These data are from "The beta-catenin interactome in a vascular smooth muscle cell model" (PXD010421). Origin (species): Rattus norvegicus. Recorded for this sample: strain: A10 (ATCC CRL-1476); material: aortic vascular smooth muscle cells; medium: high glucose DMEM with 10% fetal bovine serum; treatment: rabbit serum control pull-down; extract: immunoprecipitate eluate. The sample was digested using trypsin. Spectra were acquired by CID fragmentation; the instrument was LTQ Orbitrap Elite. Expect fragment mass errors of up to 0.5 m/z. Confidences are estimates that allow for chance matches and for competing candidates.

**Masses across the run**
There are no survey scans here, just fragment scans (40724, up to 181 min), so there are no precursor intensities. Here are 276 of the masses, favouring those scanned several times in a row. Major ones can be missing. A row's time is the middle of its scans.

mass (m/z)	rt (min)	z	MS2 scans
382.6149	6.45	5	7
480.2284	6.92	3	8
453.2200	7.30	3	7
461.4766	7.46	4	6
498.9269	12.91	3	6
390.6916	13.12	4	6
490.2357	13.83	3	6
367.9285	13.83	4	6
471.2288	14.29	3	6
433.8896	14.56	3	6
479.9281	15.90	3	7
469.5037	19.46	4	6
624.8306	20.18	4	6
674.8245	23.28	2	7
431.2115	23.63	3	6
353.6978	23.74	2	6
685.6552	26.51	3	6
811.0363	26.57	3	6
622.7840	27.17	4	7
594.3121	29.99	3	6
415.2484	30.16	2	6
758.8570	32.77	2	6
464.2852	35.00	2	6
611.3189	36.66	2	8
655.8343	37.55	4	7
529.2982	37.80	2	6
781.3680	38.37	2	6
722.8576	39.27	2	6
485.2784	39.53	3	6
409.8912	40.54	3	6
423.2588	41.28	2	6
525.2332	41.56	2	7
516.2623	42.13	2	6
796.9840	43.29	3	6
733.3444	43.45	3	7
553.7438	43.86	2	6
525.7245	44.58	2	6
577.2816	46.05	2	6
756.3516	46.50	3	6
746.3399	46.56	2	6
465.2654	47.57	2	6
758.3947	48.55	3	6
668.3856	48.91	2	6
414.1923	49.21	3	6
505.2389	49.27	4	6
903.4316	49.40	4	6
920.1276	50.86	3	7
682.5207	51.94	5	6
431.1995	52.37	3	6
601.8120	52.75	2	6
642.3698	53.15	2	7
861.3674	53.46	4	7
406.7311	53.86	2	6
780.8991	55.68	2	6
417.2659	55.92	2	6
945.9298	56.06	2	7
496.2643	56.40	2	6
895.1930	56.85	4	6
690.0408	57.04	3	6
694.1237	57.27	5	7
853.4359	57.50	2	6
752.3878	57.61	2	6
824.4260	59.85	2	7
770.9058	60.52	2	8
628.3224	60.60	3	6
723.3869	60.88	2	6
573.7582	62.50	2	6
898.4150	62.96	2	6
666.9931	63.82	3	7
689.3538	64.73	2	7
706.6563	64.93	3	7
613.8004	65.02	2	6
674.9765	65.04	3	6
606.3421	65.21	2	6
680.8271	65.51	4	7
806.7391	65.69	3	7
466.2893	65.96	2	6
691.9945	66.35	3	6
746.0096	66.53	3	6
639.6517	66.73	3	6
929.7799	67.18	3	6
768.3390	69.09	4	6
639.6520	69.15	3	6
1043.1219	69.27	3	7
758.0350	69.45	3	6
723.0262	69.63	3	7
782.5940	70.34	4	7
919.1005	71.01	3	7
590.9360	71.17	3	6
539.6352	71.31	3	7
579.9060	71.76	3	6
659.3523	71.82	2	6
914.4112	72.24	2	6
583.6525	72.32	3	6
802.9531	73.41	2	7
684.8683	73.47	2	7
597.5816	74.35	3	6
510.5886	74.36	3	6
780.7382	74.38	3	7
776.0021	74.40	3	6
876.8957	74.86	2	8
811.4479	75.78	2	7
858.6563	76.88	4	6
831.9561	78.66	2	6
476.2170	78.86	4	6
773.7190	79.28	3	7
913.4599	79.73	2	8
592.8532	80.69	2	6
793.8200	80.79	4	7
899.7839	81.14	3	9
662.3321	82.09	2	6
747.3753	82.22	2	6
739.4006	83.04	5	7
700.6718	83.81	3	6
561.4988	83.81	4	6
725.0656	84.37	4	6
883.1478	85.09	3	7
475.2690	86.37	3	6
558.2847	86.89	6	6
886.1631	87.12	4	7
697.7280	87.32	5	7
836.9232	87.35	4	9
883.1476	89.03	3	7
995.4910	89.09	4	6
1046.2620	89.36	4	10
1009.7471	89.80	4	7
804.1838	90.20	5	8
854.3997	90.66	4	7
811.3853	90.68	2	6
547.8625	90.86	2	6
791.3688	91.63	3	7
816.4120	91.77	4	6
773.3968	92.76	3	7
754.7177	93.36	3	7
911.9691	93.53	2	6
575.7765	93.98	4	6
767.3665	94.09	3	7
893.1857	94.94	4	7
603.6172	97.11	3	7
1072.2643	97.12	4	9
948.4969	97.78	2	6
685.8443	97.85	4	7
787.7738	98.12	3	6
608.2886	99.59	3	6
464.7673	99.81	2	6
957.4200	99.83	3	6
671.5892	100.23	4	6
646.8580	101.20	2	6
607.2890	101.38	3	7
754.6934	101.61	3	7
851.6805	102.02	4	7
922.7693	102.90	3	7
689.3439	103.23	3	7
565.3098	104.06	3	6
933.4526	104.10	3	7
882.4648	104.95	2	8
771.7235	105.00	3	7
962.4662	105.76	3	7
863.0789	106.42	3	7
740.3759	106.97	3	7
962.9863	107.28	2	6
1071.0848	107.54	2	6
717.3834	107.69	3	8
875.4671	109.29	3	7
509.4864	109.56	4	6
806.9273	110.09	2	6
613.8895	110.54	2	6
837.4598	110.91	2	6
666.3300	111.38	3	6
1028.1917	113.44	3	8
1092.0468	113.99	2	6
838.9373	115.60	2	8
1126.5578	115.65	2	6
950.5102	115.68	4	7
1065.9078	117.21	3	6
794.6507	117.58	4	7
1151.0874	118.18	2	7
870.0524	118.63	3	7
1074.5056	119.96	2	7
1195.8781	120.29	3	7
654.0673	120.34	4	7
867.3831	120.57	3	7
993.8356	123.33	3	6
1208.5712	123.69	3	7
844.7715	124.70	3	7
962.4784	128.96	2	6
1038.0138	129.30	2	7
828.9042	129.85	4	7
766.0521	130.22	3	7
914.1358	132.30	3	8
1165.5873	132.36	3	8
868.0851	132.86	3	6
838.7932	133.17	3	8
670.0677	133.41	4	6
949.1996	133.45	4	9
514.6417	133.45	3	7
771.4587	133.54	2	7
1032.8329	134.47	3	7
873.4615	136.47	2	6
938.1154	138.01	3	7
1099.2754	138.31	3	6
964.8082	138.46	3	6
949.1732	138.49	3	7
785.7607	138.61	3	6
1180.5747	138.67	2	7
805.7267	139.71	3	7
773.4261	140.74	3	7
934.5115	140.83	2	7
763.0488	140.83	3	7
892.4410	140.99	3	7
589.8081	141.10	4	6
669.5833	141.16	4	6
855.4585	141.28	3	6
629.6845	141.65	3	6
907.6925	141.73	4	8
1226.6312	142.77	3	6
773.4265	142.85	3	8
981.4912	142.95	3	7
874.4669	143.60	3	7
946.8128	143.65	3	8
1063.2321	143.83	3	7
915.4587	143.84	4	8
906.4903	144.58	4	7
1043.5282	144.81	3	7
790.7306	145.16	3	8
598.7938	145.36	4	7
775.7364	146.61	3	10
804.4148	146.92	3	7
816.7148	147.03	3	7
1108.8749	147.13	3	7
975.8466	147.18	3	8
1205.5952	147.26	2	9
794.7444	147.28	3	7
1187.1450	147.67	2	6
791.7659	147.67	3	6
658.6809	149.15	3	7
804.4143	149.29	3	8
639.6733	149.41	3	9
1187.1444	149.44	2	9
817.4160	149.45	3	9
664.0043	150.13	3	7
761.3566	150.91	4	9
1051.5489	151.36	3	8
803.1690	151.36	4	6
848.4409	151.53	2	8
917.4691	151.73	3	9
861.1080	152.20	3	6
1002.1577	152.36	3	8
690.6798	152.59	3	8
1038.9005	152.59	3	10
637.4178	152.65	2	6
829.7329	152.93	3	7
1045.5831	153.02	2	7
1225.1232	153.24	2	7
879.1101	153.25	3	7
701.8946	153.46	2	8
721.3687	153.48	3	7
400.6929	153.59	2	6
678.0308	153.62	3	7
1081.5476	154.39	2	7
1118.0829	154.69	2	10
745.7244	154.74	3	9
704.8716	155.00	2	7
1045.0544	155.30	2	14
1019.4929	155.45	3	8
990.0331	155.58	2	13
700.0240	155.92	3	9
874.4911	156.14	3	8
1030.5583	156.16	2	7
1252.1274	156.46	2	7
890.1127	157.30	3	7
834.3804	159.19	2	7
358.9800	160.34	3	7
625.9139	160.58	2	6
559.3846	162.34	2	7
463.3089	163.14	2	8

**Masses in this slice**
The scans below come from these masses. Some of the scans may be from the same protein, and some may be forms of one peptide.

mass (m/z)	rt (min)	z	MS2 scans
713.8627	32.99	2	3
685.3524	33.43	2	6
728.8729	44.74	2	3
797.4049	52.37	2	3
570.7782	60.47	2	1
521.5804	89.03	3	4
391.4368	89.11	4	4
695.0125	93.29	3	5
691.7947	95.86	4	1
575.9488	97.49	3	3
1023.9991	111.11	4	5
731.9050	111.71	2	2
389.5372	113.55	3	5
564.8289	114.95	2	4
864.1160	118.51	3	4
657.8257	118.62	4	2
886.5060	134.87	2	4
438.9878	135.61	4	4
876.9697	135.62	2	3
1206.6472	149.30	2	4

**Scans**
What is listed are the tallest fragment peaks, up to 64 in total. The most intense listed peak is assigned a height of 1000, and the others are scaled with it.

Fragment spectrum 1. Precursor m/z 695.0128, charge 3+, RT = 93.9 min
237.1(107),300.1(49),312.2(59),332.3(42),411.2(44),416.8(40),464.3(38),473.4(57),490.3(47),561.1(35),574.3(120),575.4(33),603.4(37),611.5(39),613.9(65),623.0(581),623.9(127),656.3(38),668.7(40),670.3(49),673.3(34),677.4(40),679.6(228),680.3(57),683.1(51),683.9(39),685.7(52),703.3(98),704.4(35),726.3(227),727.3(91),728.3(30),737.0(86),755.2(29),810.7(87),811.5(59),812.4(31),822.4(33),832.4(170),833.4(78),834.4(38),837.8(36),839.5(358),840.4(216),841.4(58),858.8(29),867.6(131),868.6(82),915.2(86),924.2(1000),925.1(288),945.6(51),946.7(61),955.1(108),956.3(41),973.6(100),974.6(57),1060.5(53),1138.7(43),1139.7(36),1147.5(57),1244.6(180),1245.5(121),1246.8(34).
Matched peaks:
312.2 y2
411.2 y3
574.3 y4
703.3 y5
832.4 y6
416.8 y6^2+
945.6 y7
1060.5 y8
1147.5 y9
1244.6 y10
623.0 y10^2+
679.6 y11^2+
737.0 y12^2+
810.7 y13^2+
867.6 y14^2+
924.2 y15^2+
973.6 y16^2+
237.1 b2
464.3 b4
726.3 b6
839.5 b7
1138.7 b10
955.1 b16^2+
332.3 b3-18
822.4 b7-17
811.5 a7
575.4 y4 isotope
704.4 y5 isotope
727.3 b6 isotope
833.4 y6 isotope
840.4 b7 isotope
1139.7 b10 isotope
1245.5 y10 isotope
Top hit: HVINFDLPSDIEEYVHR (very strong, 99%)

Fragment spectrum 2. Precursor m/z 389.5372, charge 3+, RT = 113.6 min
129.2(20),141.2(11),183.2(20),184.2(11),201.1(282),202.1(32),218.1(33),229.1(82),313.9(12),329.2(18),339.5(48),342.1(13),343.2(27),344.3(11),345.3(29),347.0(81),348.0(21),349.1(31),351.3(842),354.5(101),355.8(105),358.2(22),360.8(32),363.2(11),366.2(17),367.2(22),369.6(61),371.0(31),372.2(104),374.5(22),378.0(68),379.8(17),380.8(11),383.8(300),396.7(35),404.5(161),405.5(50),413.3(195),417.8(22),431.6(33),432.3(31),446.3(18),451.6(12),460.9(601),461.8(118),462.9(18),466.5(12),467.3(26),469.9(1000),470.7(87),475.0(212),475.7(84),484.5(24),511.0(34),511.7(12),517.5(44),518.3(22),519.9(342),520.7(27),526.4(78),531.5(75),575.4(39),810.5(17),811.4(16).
Matched peaks:
218.1 y2
347.0 y3
413.3 y7^2+
469.9 y8^2+
526.4 y9^2+
229.1 b2
475.0 b8^2+
511.0 b9^2+
129.2 y1-18
404.5 y7-18^2+
460.9 y8-18^2+
201.1 a2 or y2-17
383.8 p-18^3+
Top hit: DLLDLLVEAK and a calcium ion in place of two protons (+37.947 Da), position not fixed by the fragments (strong, 90%)

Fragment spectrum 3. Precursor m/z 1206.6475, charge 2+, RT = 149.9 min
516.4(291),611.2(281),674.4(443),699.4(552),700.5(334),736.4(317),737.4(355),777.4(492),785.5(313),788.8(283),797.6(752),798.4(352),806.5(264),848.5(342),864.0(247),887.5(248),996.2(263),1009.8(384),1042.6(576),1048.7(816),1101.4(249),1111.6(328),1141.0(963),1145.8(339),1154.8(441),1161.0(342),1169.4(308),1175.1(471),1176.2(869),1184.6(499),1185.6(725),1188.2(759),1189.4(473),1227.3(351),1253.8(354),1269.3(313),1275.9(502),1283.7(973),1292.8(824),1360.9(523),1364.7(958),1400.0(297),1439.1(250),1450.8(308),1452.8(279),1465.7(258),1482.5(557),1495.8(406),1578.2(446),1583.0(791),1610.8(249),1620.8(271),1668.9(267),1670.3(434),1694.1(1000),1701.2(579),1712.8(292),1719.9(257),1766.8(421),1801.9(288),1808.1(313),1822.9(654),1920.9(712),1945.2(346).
Matched peaks:
848.5 y7
1048.7 y9
1275.9 y11
1801.9 y16
797.6 b7
1009.8 b9
1694.1 b15
798.4 b7 isotope
Top hit: (+57.02)-VVELLADIVQNISLEDSQIEK (weak, 40%)

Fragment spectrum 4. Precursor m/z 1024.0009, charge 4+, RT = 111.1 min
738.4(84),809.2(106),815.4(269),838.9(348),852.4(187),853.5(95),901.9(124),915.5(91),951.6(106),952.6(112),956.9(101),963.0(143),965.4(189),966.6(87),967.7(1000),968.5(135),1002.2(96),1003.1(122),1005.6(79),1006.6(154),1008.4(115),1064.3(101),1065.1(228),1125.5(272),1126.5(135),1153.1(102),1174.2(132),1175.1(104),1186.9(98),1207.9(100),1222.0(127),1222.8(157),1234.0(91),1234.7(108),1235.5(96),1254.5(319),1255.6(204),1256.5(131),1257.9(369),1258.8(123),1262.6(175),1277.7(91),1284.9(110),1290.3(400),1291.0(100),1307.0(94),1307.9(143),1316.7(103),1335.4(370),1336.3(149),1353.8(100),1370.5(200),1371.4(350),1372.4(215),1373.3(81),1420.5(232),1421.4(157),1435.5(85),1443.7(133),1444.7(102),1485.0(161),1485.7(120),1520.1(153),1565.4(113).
Matched peaks:
738.4 y5
852.4 y6
965.4 y7
1125.5 y8
1254.5 y9
1353.8 y10
1443.7 y25^2+
1234.0 b23^2+
1277.7 b24^2+
1335.4 b25^2+
1420.5 b27^2+
1485.0 b28^2+
1126.5 y8 isotope
1255.6 y9 isotope
Top hit: IIPTLEEGLQLPSPTATSQLPLESDAVEC(+57.02)LNYQHYK and a potassium ion in place of a proton (+37.956 Da), position not fixed by the fragments (weak, 40%)

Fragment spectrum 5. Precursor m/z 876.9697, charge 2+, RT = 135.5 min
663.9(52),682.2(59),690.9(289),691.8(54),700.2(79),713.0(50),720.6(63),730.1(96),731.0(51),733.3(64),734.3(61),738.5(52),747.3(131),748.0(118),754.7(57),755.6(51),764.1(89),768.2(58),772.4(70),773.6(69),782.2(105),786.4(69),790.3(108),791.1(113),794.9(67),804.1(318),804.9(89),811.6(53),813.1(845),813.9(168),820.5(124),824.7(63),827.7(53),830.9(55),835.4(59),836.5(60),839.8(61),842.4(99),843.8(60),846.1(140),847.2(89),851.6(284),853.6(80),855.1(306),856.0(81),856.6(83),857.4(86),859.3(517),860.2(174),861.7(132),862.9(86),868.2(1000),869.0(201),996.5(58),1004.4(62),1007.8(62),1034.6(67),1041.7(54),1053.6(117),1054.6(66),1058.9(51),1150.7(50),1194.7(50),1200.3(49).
Matched peaks:
1053.6 y9
764.1 y14^2+
820.5 y15^2+
1194.7 b11
1150.7 y10-18
868.2 p-18^2+
1054.6 y9 isotope
Top hit: ILSISADIETIGEILK + a calcium ion in place of two protons (+37.947 Da) (site open) (strong, 90%)

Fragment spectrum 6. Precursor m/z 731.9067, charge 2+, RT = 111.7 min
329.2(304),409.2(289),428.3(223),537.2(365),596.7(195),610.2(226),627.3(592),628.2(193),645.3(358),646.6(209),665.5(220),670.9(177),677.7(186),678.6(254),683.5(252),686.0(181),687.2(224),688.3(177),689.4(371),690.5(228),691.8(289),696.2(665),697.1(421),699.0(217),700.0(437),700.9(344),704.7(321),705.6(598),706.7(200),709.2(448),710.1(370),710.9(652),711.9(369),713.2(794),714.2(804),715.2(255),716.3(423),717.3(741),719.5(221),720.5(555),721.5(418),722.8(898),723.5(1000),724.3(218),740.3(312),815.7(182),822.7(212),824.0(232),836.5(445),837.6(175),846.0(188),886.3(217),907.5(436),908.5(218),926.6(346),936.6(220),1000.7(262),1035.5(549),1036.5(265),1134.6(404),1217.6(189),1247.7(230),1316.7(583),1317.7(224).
Matched peaks:
409.2 y3
537.2 y4
836.5 y6
907.5 y7
1035.5 y8
1134.6 y9
1247.7 y10
329.2 b3
428.3 b4
627.3 b6
740.3 b7
926.6 b8
1217.6 b10
1316.7 b11
610.2 b6-17
722.8 p-18^2+
628.2 b6 isotope
837.6 y6 isotope
1317.7 b11 isotope
Top hit: (+57.02)-SAIVQALWQYVK (moderate, 65%)

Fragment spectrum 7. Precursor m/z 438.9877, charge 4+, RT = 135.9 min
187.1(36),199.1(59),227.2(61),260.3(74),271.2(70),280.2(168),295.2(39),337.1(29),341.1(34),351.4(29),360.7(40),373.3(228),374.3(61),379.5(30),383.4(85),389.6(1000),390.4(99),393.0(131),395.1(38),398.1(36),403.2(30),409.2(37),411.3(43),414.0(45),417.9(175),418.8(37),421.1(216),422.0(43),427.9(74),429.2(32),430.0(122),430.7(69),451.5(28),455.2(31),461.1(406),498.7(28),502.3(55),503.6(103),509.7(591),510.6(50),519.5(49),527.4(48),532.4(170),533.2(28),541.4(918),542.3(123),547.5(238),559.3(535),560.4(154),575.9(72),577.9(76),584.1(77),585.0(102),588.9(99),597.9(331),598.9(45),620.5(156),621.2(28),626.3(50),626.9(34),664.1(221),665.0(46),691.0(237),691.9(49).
Matched peaks:
260.3 y2
373.3 y3
502.3 y4
559.3 y5
280.2 y5^2+
585.0 y10^2+
620.5 y11^2+
664.1 y12^2+
227.2 b2
541.4 b10^2+
597.9 b11^2+
691.0 b13^2+
532.4 b10-18^2+
588.9 b11-18^2+
199.1 a2
374.3 y3 isotope
560.4 y5 isotope
Top hit: ILSISADIETIGEILK with a calcium ion in place of two protons (+37.947 Da) (unlocalised) (strong, 90%)

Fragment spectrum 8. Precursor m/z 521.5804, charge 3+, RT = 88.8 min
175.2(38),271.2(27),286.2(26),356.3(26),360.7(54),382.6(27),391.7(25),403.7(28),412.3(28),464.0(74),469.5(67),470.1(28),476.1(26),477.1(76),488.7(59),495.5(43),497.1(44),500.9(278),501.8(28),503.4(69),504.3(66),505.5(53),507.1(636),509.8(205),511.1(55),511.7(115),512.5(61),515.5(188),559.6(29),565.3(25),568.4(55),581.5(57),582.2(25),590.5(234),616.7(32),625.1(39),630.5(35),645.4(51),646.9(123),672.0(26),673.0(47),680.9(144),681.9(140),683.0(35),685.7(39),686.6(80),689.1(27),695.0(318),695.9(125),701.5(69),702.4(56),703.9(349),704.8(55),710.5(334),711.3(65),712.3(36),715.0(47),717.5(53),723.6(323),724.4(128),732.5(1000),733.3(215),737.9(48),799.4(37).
Matched peaks: none
Top hit: unassigned

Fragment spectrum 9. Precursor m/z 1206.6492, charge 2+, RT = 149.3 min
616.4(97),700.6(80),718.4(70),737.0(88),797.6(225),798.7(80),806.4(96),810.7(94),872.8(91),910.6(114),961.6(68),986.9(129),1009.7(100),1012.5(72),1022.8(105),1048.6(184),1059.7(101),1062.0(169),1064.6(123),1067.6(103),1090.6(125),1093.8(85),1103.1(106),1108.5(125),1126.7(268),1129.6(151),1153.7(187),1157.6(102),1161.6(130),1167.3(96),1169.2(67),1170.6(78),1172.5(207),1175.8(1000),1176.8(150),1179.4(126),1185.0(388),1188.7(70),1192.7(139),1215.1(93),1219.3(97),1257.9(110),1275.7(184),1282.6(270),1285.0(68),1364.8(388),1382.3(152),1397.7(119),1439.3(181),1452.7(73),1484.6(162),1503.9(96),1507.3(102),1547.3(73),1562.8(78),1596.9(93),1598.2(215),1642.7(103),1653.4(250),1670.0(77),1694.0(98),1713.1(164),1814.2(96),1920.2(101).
Matched peaks: none
Top hit: none found

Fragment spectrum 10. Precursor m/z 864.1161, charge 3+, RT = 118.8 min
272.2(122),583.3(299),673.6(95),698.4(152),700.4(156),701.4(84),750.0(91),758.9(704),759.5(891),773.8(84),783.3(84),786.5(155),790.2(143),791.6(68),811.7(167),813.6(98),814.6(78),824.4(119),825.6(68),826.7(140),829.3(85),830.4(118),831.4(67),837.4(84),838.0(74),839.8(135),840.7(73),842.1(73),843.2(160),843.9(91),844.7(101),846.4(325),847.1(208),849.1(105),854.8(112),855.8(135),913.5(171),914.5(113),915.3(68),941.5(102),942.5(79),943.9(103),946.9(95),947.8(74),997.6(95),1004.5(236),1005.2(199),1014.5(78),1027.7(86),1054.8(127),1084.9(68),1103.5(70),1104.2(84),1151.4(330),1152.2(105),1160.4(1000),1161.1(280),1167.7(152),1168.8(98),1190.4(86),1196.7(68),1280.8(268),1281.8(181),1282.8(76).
Matched peaks:
272.2 y2
583.3 y5
698.4 y6
913.5 y8
824.4 b7
790.2 b14^2+
839.8 b15^2+
1004.5 b18^2+
1103.5 b20^2+
1160.4 b21^2+
825.6 b7 isotope
914.5 y8 isotope
Top hit: ITHEVDELTQIIADVSQDPTLPR (strong, 90%)

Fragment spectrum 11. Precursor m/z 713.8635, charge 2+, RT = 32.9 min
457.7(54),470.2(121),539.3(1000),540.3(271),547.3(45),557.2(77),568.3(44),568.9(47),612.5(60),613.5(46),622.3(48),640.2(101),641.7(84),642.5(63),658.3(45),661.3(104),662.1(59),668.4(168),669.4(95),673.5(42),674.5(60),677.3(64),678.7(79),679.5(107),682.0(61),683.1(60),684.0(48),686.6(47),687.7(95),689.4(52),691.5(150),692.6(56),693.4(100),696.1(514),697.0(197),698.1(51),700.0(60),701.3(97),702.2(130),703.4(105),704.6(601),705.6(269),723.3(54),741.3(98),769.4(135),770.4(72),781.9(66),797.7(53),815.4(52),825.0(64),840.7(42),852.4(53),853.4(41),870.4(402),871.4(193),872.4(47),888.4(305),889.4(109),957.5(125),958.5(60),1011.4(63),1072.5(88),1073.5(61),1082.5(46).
Matched peaks:
539.3 y5
668.4 y6
769.4 y7
957.5 y9
1072.5 y10
470.2 b4
557.2 b5
658.3 b6
888.4 b8
1082.5 b10
852.4 y8-18
640.2 b6-18
741.3 b7-18
870.4 y8 or b8-18
704.6 p-18^2+
540.3 y5 isotope
669.4 y6 isotope
770.4 y7 isotope
889.4 b8 isotope
958.5 y9 isotope
1073.5 y10 isotope
Top hit: (+57.02)-SPLDSTTEPPAVR (strong, 85%)

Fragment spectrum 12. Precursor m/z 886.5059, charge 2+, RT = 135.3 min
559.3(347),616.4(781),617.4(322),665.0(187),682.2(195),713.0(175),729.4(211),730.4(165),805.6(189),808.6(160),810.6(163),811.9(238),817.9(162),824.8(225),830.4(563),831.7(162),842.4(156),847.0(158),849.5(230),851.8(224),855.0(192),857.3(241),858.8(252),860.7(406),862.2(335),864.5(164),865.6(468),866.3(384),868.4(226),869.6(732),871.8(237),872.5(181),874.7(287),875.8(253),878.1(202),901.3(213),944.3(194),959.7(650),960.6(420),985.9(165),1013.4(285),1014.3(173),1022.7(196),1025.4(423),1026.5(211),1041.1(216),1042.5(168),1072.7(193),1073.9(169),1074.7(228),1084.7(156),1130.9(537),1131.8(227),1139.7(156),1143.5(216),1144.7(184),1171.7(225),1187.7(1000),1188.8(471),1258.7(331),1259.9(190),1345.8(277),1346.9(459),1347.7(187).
Matched peaks:
559.3 y4
616.4 y5
729.4 y6
830.4 y7
959.7 y8
1072.7 y9
1187.7 y10
1258.7 y11
1345.8 y12
617.4 y5 isotope
960.6 y8 isotope
1188.8 y10 isotope
1259.9 y11 isotope
Top hit: ILSISADIETIGE(+57.02)ILK (moderate, 70%)

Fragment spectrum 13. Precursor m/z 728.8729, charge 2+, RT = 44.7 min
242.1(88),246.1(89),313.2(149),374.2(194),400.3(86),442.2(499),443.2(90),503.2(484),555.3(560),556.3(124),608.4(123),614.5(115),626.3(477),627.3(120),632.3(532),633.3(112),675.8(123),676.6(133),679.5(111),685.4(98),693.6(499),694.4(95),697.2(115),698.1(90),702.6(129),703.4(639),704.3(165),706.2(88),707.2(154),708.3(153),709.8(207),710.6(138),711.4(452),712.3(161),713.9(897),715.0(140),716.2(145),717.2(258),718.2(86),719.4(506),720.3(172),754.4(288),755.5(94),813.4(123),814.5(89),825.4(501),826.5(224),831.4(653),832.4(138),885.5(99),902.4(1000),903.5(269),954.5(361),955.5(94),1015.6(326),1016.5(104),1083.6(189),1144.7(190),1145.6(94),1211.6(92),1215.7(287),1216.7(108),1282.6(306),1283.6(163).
Matched peaks:
246.1 y2
374.2 y3
503.2 y4
632.3 y5
703.4 y6
831.4 y7
902.4 y8
1015.6 y9
1144.7 y10
1215.7 y11
242.1 b2
313.2 b3
442.2 b4
555.3 b5
626.3 b6
754.4 b7
825.4 b8
954.5 b9
1083.6 b10
1211.6 b11
1282.6 b12
813.4 y7-18
608.4 y11^2+ or b6-18
443.2 b4 isotope
556.3 b5 isotope
627.3 b6 isotope
633.3 y5 isotope
704.3 y6 isotope
755.5 b7 isotope
826.5 b8 isotope
832.4 y7 isotope
903.5 y8 isotope
955.5 b9 isotope
1016.5 y9 isotope
1145.6 y10 isotope
1216.7 y11 isotope
1283.6 b12 isotope
Top hit: (+57.02)-IAAEIAQAEEQAR (moderate, 75%)

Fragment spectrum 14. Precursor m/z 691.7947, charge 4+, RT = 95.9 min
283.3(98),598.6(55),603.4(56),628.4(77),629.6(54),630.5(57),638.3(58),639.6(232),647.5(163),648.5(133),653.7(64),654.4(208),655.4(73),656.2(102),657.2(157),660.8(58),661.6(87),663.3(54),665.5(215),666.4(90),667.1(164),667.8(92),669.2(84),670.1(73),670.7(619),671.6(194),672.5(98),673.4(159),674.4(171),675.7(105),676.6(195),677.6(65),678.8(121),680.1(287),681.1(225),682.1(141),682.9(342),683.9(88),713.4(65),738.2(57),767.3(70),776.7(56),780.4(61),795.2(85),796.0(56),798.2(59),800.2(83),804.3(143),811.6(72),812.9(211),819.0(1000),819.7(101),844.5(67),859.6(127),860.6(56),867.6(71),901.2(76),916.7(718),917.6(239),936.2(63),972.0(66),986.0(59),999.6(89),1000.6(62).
Matched peaks: none
Top hit: unknown

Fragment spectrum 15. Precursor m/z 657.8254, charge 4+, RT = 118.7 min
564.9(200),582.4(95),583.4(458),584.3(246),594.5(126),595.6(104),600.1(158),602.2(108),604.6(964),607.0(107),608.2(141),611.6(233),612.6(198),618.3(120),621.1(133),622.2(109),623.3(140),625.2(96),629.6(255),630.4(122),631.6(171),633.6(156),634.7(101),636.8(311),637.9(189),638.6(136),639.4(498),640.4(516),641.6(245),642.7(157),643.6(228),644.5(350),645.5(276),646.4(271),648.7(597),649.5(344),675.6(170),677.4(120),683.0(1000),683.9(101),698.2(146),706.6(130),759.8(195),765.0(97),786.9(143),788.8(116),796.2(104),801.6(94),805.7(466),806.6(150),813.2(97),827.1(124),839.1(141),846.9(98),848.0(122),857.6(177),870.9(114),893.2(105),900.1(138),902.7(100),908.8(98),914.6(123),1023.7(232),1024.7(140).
Matched peaks:
583.4 y5
675.6 y12^2+
796.2 y14^2+
805.7 y21^3+
640.4 b11^2+
1023.7 b18^2+
Top hit: ITHEVDELTQIIADVSQDPTLPR with a calcium ion in place of two protons (+37.947 Da); the site is not settled (very weak, 25%)

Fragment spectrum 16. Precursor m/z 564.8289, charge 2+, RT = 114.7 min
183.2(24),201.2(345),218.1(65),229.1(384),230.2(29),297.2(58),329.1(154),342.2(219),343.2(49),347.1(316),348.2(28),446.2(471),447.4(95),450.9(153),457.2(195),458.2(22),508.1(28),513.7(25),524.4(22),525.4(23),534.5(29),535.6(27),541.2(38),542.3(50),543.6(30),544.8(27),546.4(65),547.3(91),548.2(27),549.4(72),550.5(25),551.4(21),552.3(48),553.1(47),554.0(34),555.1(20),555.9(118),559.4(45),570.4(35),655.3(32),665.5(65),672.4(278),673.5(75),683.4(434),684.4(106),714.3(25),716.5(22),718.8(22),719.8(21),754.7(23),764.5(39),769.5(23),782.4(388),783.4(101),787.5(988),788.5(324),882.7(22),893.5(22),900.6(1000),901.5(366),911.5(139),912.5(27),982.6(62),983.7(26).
Against scan 2, this peptide measures about 37.95 Da lighter. Recurring here: that scan's b2, y2 and y3. Moved by the same mass, divided by the ion's charge: scan 2's y8^2+ to 450.9.
Matched peaks:
218.1 y2
347.1 y3
446.2 y4
559.4 y5
672.4 y6
787.5 y7
900.6 y8
450.9 y8^2+
229.1 b2
342.2 b3
457.2 b4
570.4 b5
683.4 b6
782.4 b7
911.5 b8
982.6 b9
329.1 y3-18
769.5 y7-18
552.3 b5-18
764.5 b7-18
893.5 b8-18
201.2 a2
555.9 p-18^2+
447.4 y4 isotope
458.2 b4 isotope
673.5 y6 isotope
684.4 b6 isotope
783.4 b7 isotope
788.5 y7 isotope
901.5 y8 isotope
912.5 b8 isotope
983.7 b9 isotope
Top hit: DLLDLLVEAK (very strong, 99%)

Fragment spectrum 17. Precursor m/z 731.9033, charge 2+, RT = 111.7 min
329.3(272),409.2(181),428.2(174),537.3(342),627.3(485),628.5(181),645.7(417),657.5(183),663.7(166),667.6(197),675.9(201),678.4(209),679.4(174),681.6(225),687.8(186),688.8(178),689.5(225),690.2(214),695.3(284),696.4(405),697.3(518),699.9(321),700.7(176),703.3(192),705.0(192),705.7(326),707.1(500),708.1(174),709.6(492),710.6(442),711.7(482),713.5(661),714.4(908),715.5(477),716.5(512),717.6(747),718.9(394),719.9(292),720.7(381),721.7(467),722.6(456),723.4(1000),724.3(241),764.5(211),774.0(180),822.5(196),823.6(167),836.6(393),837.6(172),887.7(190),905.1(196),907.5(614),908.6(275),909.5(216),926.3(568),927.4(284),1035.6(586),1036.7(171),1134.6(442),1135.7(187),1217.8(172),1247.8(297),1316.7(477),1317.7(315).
Matched peaks:
409.2 y3
537.3 y4
836.6 y6
907.5 y7
1035.6 y8
1134.6 y9
1247.8 y10
329.3 b3
428.2 b4
627.3 b6
1217.8 b10
1316.7 b11
628.5 b6 isotope
837.6 y6 isotope
908.6 y7 isotope
1036.7 y8 isotope
1135.7 y9 isotope
1317.7 b11 isotope
Top hit: (+57.02)-SAIVQALWQYVK (moderate, 70%)

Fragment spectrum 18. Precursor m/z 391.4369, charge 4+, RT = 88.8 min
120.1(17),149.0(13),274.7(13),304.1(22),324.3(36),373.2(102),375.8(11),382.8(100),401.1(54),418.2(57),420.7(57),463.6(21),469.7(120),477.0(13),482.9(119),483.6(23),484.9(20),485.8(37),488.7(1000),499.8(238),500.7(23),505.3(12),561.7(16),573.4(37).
Matched peaks: none
Top hit: no reliable match

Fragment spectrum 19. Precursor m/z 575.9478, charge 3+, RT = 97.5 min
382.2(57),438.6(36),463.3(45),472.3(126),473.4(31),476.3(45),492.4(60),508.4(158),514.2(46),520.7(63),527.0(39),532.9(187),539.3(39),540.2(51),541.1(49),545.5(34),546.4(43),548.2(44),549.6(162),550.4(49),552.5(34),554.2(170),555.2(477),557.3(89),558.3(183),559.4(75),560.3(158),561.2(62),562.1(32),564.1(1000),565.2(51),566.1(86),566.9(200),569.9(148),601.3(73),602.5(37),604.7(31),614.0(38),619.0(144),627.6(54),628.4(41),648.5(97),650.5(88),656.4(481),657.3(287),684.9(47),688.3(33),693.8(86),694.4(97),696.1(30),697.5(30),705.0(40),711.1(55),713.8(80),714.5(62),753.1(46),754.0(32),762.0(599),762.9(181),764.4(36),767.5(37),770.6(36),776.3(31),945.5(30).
Matched peaks:
472.3 y4
601.3 y5
714.5 y6
945.5 y9
549.6 y10^2+
713.8 y13^2+
648.5 y12-18^2+
554.2 b11-18^2+
619.0 b12-18^2+
569.9 p-18^3+
602.5 y5 isotope
Top hit: EGLISQDGSSLEALLR, carrying a calcium ion in place of two protons (+37.947 Da) at an undetermined site (strong, 90%)

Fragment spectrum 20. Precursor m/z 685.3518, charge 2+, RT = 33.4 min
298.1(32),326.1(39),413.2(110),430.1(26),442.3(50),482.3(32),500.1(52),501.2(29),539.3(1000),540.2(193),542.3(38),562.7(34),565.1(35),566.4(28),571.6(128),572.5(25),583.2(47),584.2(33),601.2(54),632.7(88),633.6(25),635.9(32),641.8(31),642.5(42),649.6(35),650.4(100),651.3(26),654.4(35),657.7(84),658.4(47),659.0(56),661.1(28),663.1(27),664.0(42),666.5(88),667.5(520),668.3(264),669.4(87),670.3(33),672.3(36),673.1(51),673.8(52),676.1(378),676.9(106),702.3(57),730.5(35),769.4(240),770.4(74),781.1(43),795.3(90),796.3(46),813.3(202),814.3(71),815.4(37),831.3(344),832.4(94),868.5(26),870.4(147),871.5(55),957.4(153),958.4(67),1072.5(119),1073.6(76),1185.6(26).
Against scan 11, this peptide measures about 57.02 Da lighter. The peaks in common include scan 11's y5, y6, y7, y9 and y10. Moved by the same mass: scan 11's b4 to 413.2, b5 to 500.1, b6 to 601.2, b8 to 831.3.
Matched peaks:
442.3 y4
539.3 y5
668.3 y6
769.4 y7
870.4 y8
957.4 y9
1072.5 y10
1185.6 y11
641.8 y12^2+
298.1 b3
413.2 b4
500.1 b5
601.2 b6
702.3 b7
831.3 b8
650.4 y6-18
482.3 b5-18
583.2 b6-18
813.3 b8-18
676.1 p-18^2+
540.2 y5 isotope
669.4 y6 isotope
770.4 y7 isotope
814.3 b8-18 isotope
832.4 b8 isotope
871.5 y8 isotope
958.4 y9 isotope
1073.6 y10 isotope
Top hit: SPLDSTTEPPAVR (very strong, 99%)

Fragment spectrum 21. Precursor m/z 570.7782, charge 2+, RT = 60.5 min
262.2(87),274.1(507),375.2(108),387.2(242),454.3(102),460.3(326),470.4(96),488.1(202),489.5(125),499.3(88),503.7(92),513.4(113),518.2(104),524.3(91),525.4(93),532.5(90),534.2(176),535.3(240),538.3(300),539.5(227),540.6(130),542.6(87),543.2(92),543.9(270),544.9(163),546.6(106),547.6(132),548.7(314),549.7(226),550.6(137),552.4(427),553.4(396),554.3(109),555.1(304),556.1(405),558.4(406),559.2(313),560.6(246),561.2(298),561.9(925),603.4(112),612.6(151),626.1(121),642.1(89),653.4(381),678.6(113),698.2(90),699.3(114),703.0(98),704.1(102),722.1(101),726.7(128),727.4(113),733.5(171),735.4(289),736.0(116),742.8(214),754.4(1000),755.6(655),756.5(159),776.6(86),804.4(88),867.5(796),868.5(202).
Matched peaks:
262.2 y2
375.2 y3
538.3 y4
653.4 y5
754.4 y6
867.5 y7
274.1 b2
387.2 b3
561.9 p-18^2+
868.5 y7 isotope
Top hit: (+57.02)-TDLTDYLSR (weak, 45%); alternatively TD(+57.02)LTDYLSR (very weak, 25%)
The peaks do not settle the modification site.

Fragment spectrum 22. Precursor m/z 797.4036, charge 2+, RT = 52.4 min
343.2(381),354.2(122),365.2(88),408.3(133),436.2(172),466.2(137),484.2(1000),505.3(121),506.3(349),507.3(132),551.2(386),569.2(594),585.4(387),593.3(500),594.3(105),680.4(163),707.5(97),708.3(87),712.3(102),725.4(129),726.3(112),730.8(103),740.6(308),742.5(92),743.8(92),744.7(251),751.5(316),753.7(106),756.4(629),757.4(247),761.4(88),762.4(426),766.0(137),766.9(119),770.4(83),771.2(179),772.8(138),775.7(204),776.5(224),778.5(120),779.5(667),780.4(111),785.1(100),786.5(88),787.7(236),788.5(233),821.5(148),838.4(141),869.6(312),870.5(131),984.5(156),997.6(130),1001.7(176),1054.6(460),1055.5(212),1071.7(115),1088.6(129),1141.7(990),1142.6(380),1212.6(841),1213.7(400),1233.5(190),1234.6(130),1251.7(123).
Matched peaks:
343.2 y3
506.3 y4
593.3 y5
756.4 y6
869.6 y7
997.6 y8
1054.6 y9
1141.7 y10
1212.6 y11
740.6 y14^2+
725.4 b8
838.4 b9
1088.6 b11
1251.7 b12
821.5 b9-17
984.5 b10-17
1233.5 b12-18
354.2 a4
507.3 y4 isotope
594.3 y5 isotope
757.4 y6 isotope
870.5 y7 isotope
1055.5 y9 isotope
1142.6 y10 isotope
1213.7 y11 isotope
1234.6 b12-18 isotope
Top hit: (+57.02)-GPGLASGQLYSYPAR (very weak, 35%)

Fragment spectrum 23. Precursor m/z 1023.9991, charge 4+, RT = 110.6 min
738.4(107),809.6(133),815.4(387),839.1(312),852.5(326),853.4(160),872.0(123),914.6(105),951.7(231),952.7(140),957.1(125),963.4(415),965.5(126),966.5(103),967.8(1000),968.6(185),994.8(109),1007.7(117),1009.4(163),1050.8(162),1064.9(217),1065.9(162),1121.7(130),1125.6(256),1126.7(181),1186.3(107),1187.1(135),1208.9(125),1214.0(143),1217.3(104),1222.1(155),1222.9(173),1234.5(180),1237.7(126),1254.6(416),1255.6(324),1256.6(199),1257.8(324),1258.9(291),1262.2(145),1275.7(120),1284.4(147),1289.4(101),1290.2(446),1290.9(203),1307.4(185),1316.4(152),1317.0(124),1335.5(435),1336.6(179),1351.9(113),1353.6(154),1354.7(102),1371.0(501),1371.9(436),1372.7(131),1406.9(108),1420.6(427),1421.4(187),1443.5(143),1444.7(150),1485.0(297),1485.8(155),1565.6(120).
Matched peaks:
738.4 y5
852.5 y6
965.5 y7
1125.6 y8
1254.6 y9
1353.6 y10
1217.3 y20^2+
1351.9 y23^2+
1234.5 b23^2+
1335.5 b25^2+
1371.0 b26^2+
1420.6 b27^2+
1485.0 b28^2+
1126.7 y8 isotope
1255.6 y9 isotope
1354.7 y10 isotope
Top hit: IIPTLEEGLQLPSPTATSQLPLESDAVEC(+57.02)LNYQHYK + a calcium ion in place of two protons (+37.947 Da) (site open) (weak, 40%)

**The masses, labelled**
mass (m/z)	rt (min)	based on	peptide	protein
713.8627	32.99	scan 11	(+57.02)-SPLDSTTEPPAVR	Sec24c
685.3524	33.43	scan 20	SPLDSTTEPPAVR	Sec24c
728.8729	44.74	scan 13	(+57.02)-IAAEIAQAEEQAR (uncertain)	Smarce1, if the peptide is right
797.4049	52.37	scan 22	(+57.02)-GPGLASGQLYSYPAR (only a guess)	Dpf2, if the peptide is right
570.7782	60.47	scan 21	(+57.02)-TDLTDYLSR (only a guess)	Uqcrc1, if the peptide is right
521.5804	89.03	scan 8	unknown	-
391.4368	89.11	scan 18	unknown	-
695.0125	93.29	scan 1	HVINFDLPSDIEEYVHR	Ddx3x
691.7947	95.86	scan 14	unknown	-
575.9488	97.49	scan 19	EGLISQDGSSLEALLR + a calcium ion in place of two protons (+37.947 Da) (site open)	Dpf2
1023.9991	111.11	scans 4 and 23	IIPTLEEGLQLPSPTATSQLPLESDAVEC(+57.02)LNYQHYK with a potassium ion in place of a proton (+37.956 Da) (unlocalised) (only a guess)	Hnrnpk, if the peptide is right
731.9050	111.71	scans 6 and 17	(+57.02)-SAIVQALWQYVK (uncertain)	Smarcd3, if the peptide is right
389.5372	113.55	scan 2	DLLDLLVEAK with a calcium ion in place of two protons (+37.947 Da); the site is not settled	Ddx3x
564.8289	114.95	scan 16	DLLDLLVEAK	Ddx3x
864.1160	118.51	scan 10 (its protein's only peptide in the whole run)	ITHEVDELTQIIADVSQDPTLPR	Polr2i (rests on one peptide)
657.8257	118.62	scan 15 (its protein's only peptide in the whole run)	ITHEVDELTQIIADVSQDPTLPR plus a calcium ion in place of two protons (+37.947 Da), site not determined (only a guess)	Polr2i, if the peptide is right (rests on one peptide)
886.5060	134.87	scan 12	ILSISADIETIGE(+57.02)ILK (uncertain)	Hnrnpk, if the peptide is right
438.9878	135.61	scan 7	ILSISADIETIGEILK, carrying a calcium ion in place of two protons (+37.947 Da) at an undetermined site	Hnrnpk
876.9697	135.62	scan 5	ILSISADIETIGEILK with a calcium ion in place of two protons (+37.947 Da); the site is not settled	Hnrnpk
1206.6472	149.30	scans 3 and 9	(+57.02)-VVELLADIVQNISLEDSQIEK (only a guess)	Uqcrc1, if the peptide is right

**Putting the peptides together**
- Scans 1, 2 and 16: 2 peptides of RNA helicase (Ddx3x, D4ADE8). These scans cover residues 512-528 and 555-564 of its 662 residues.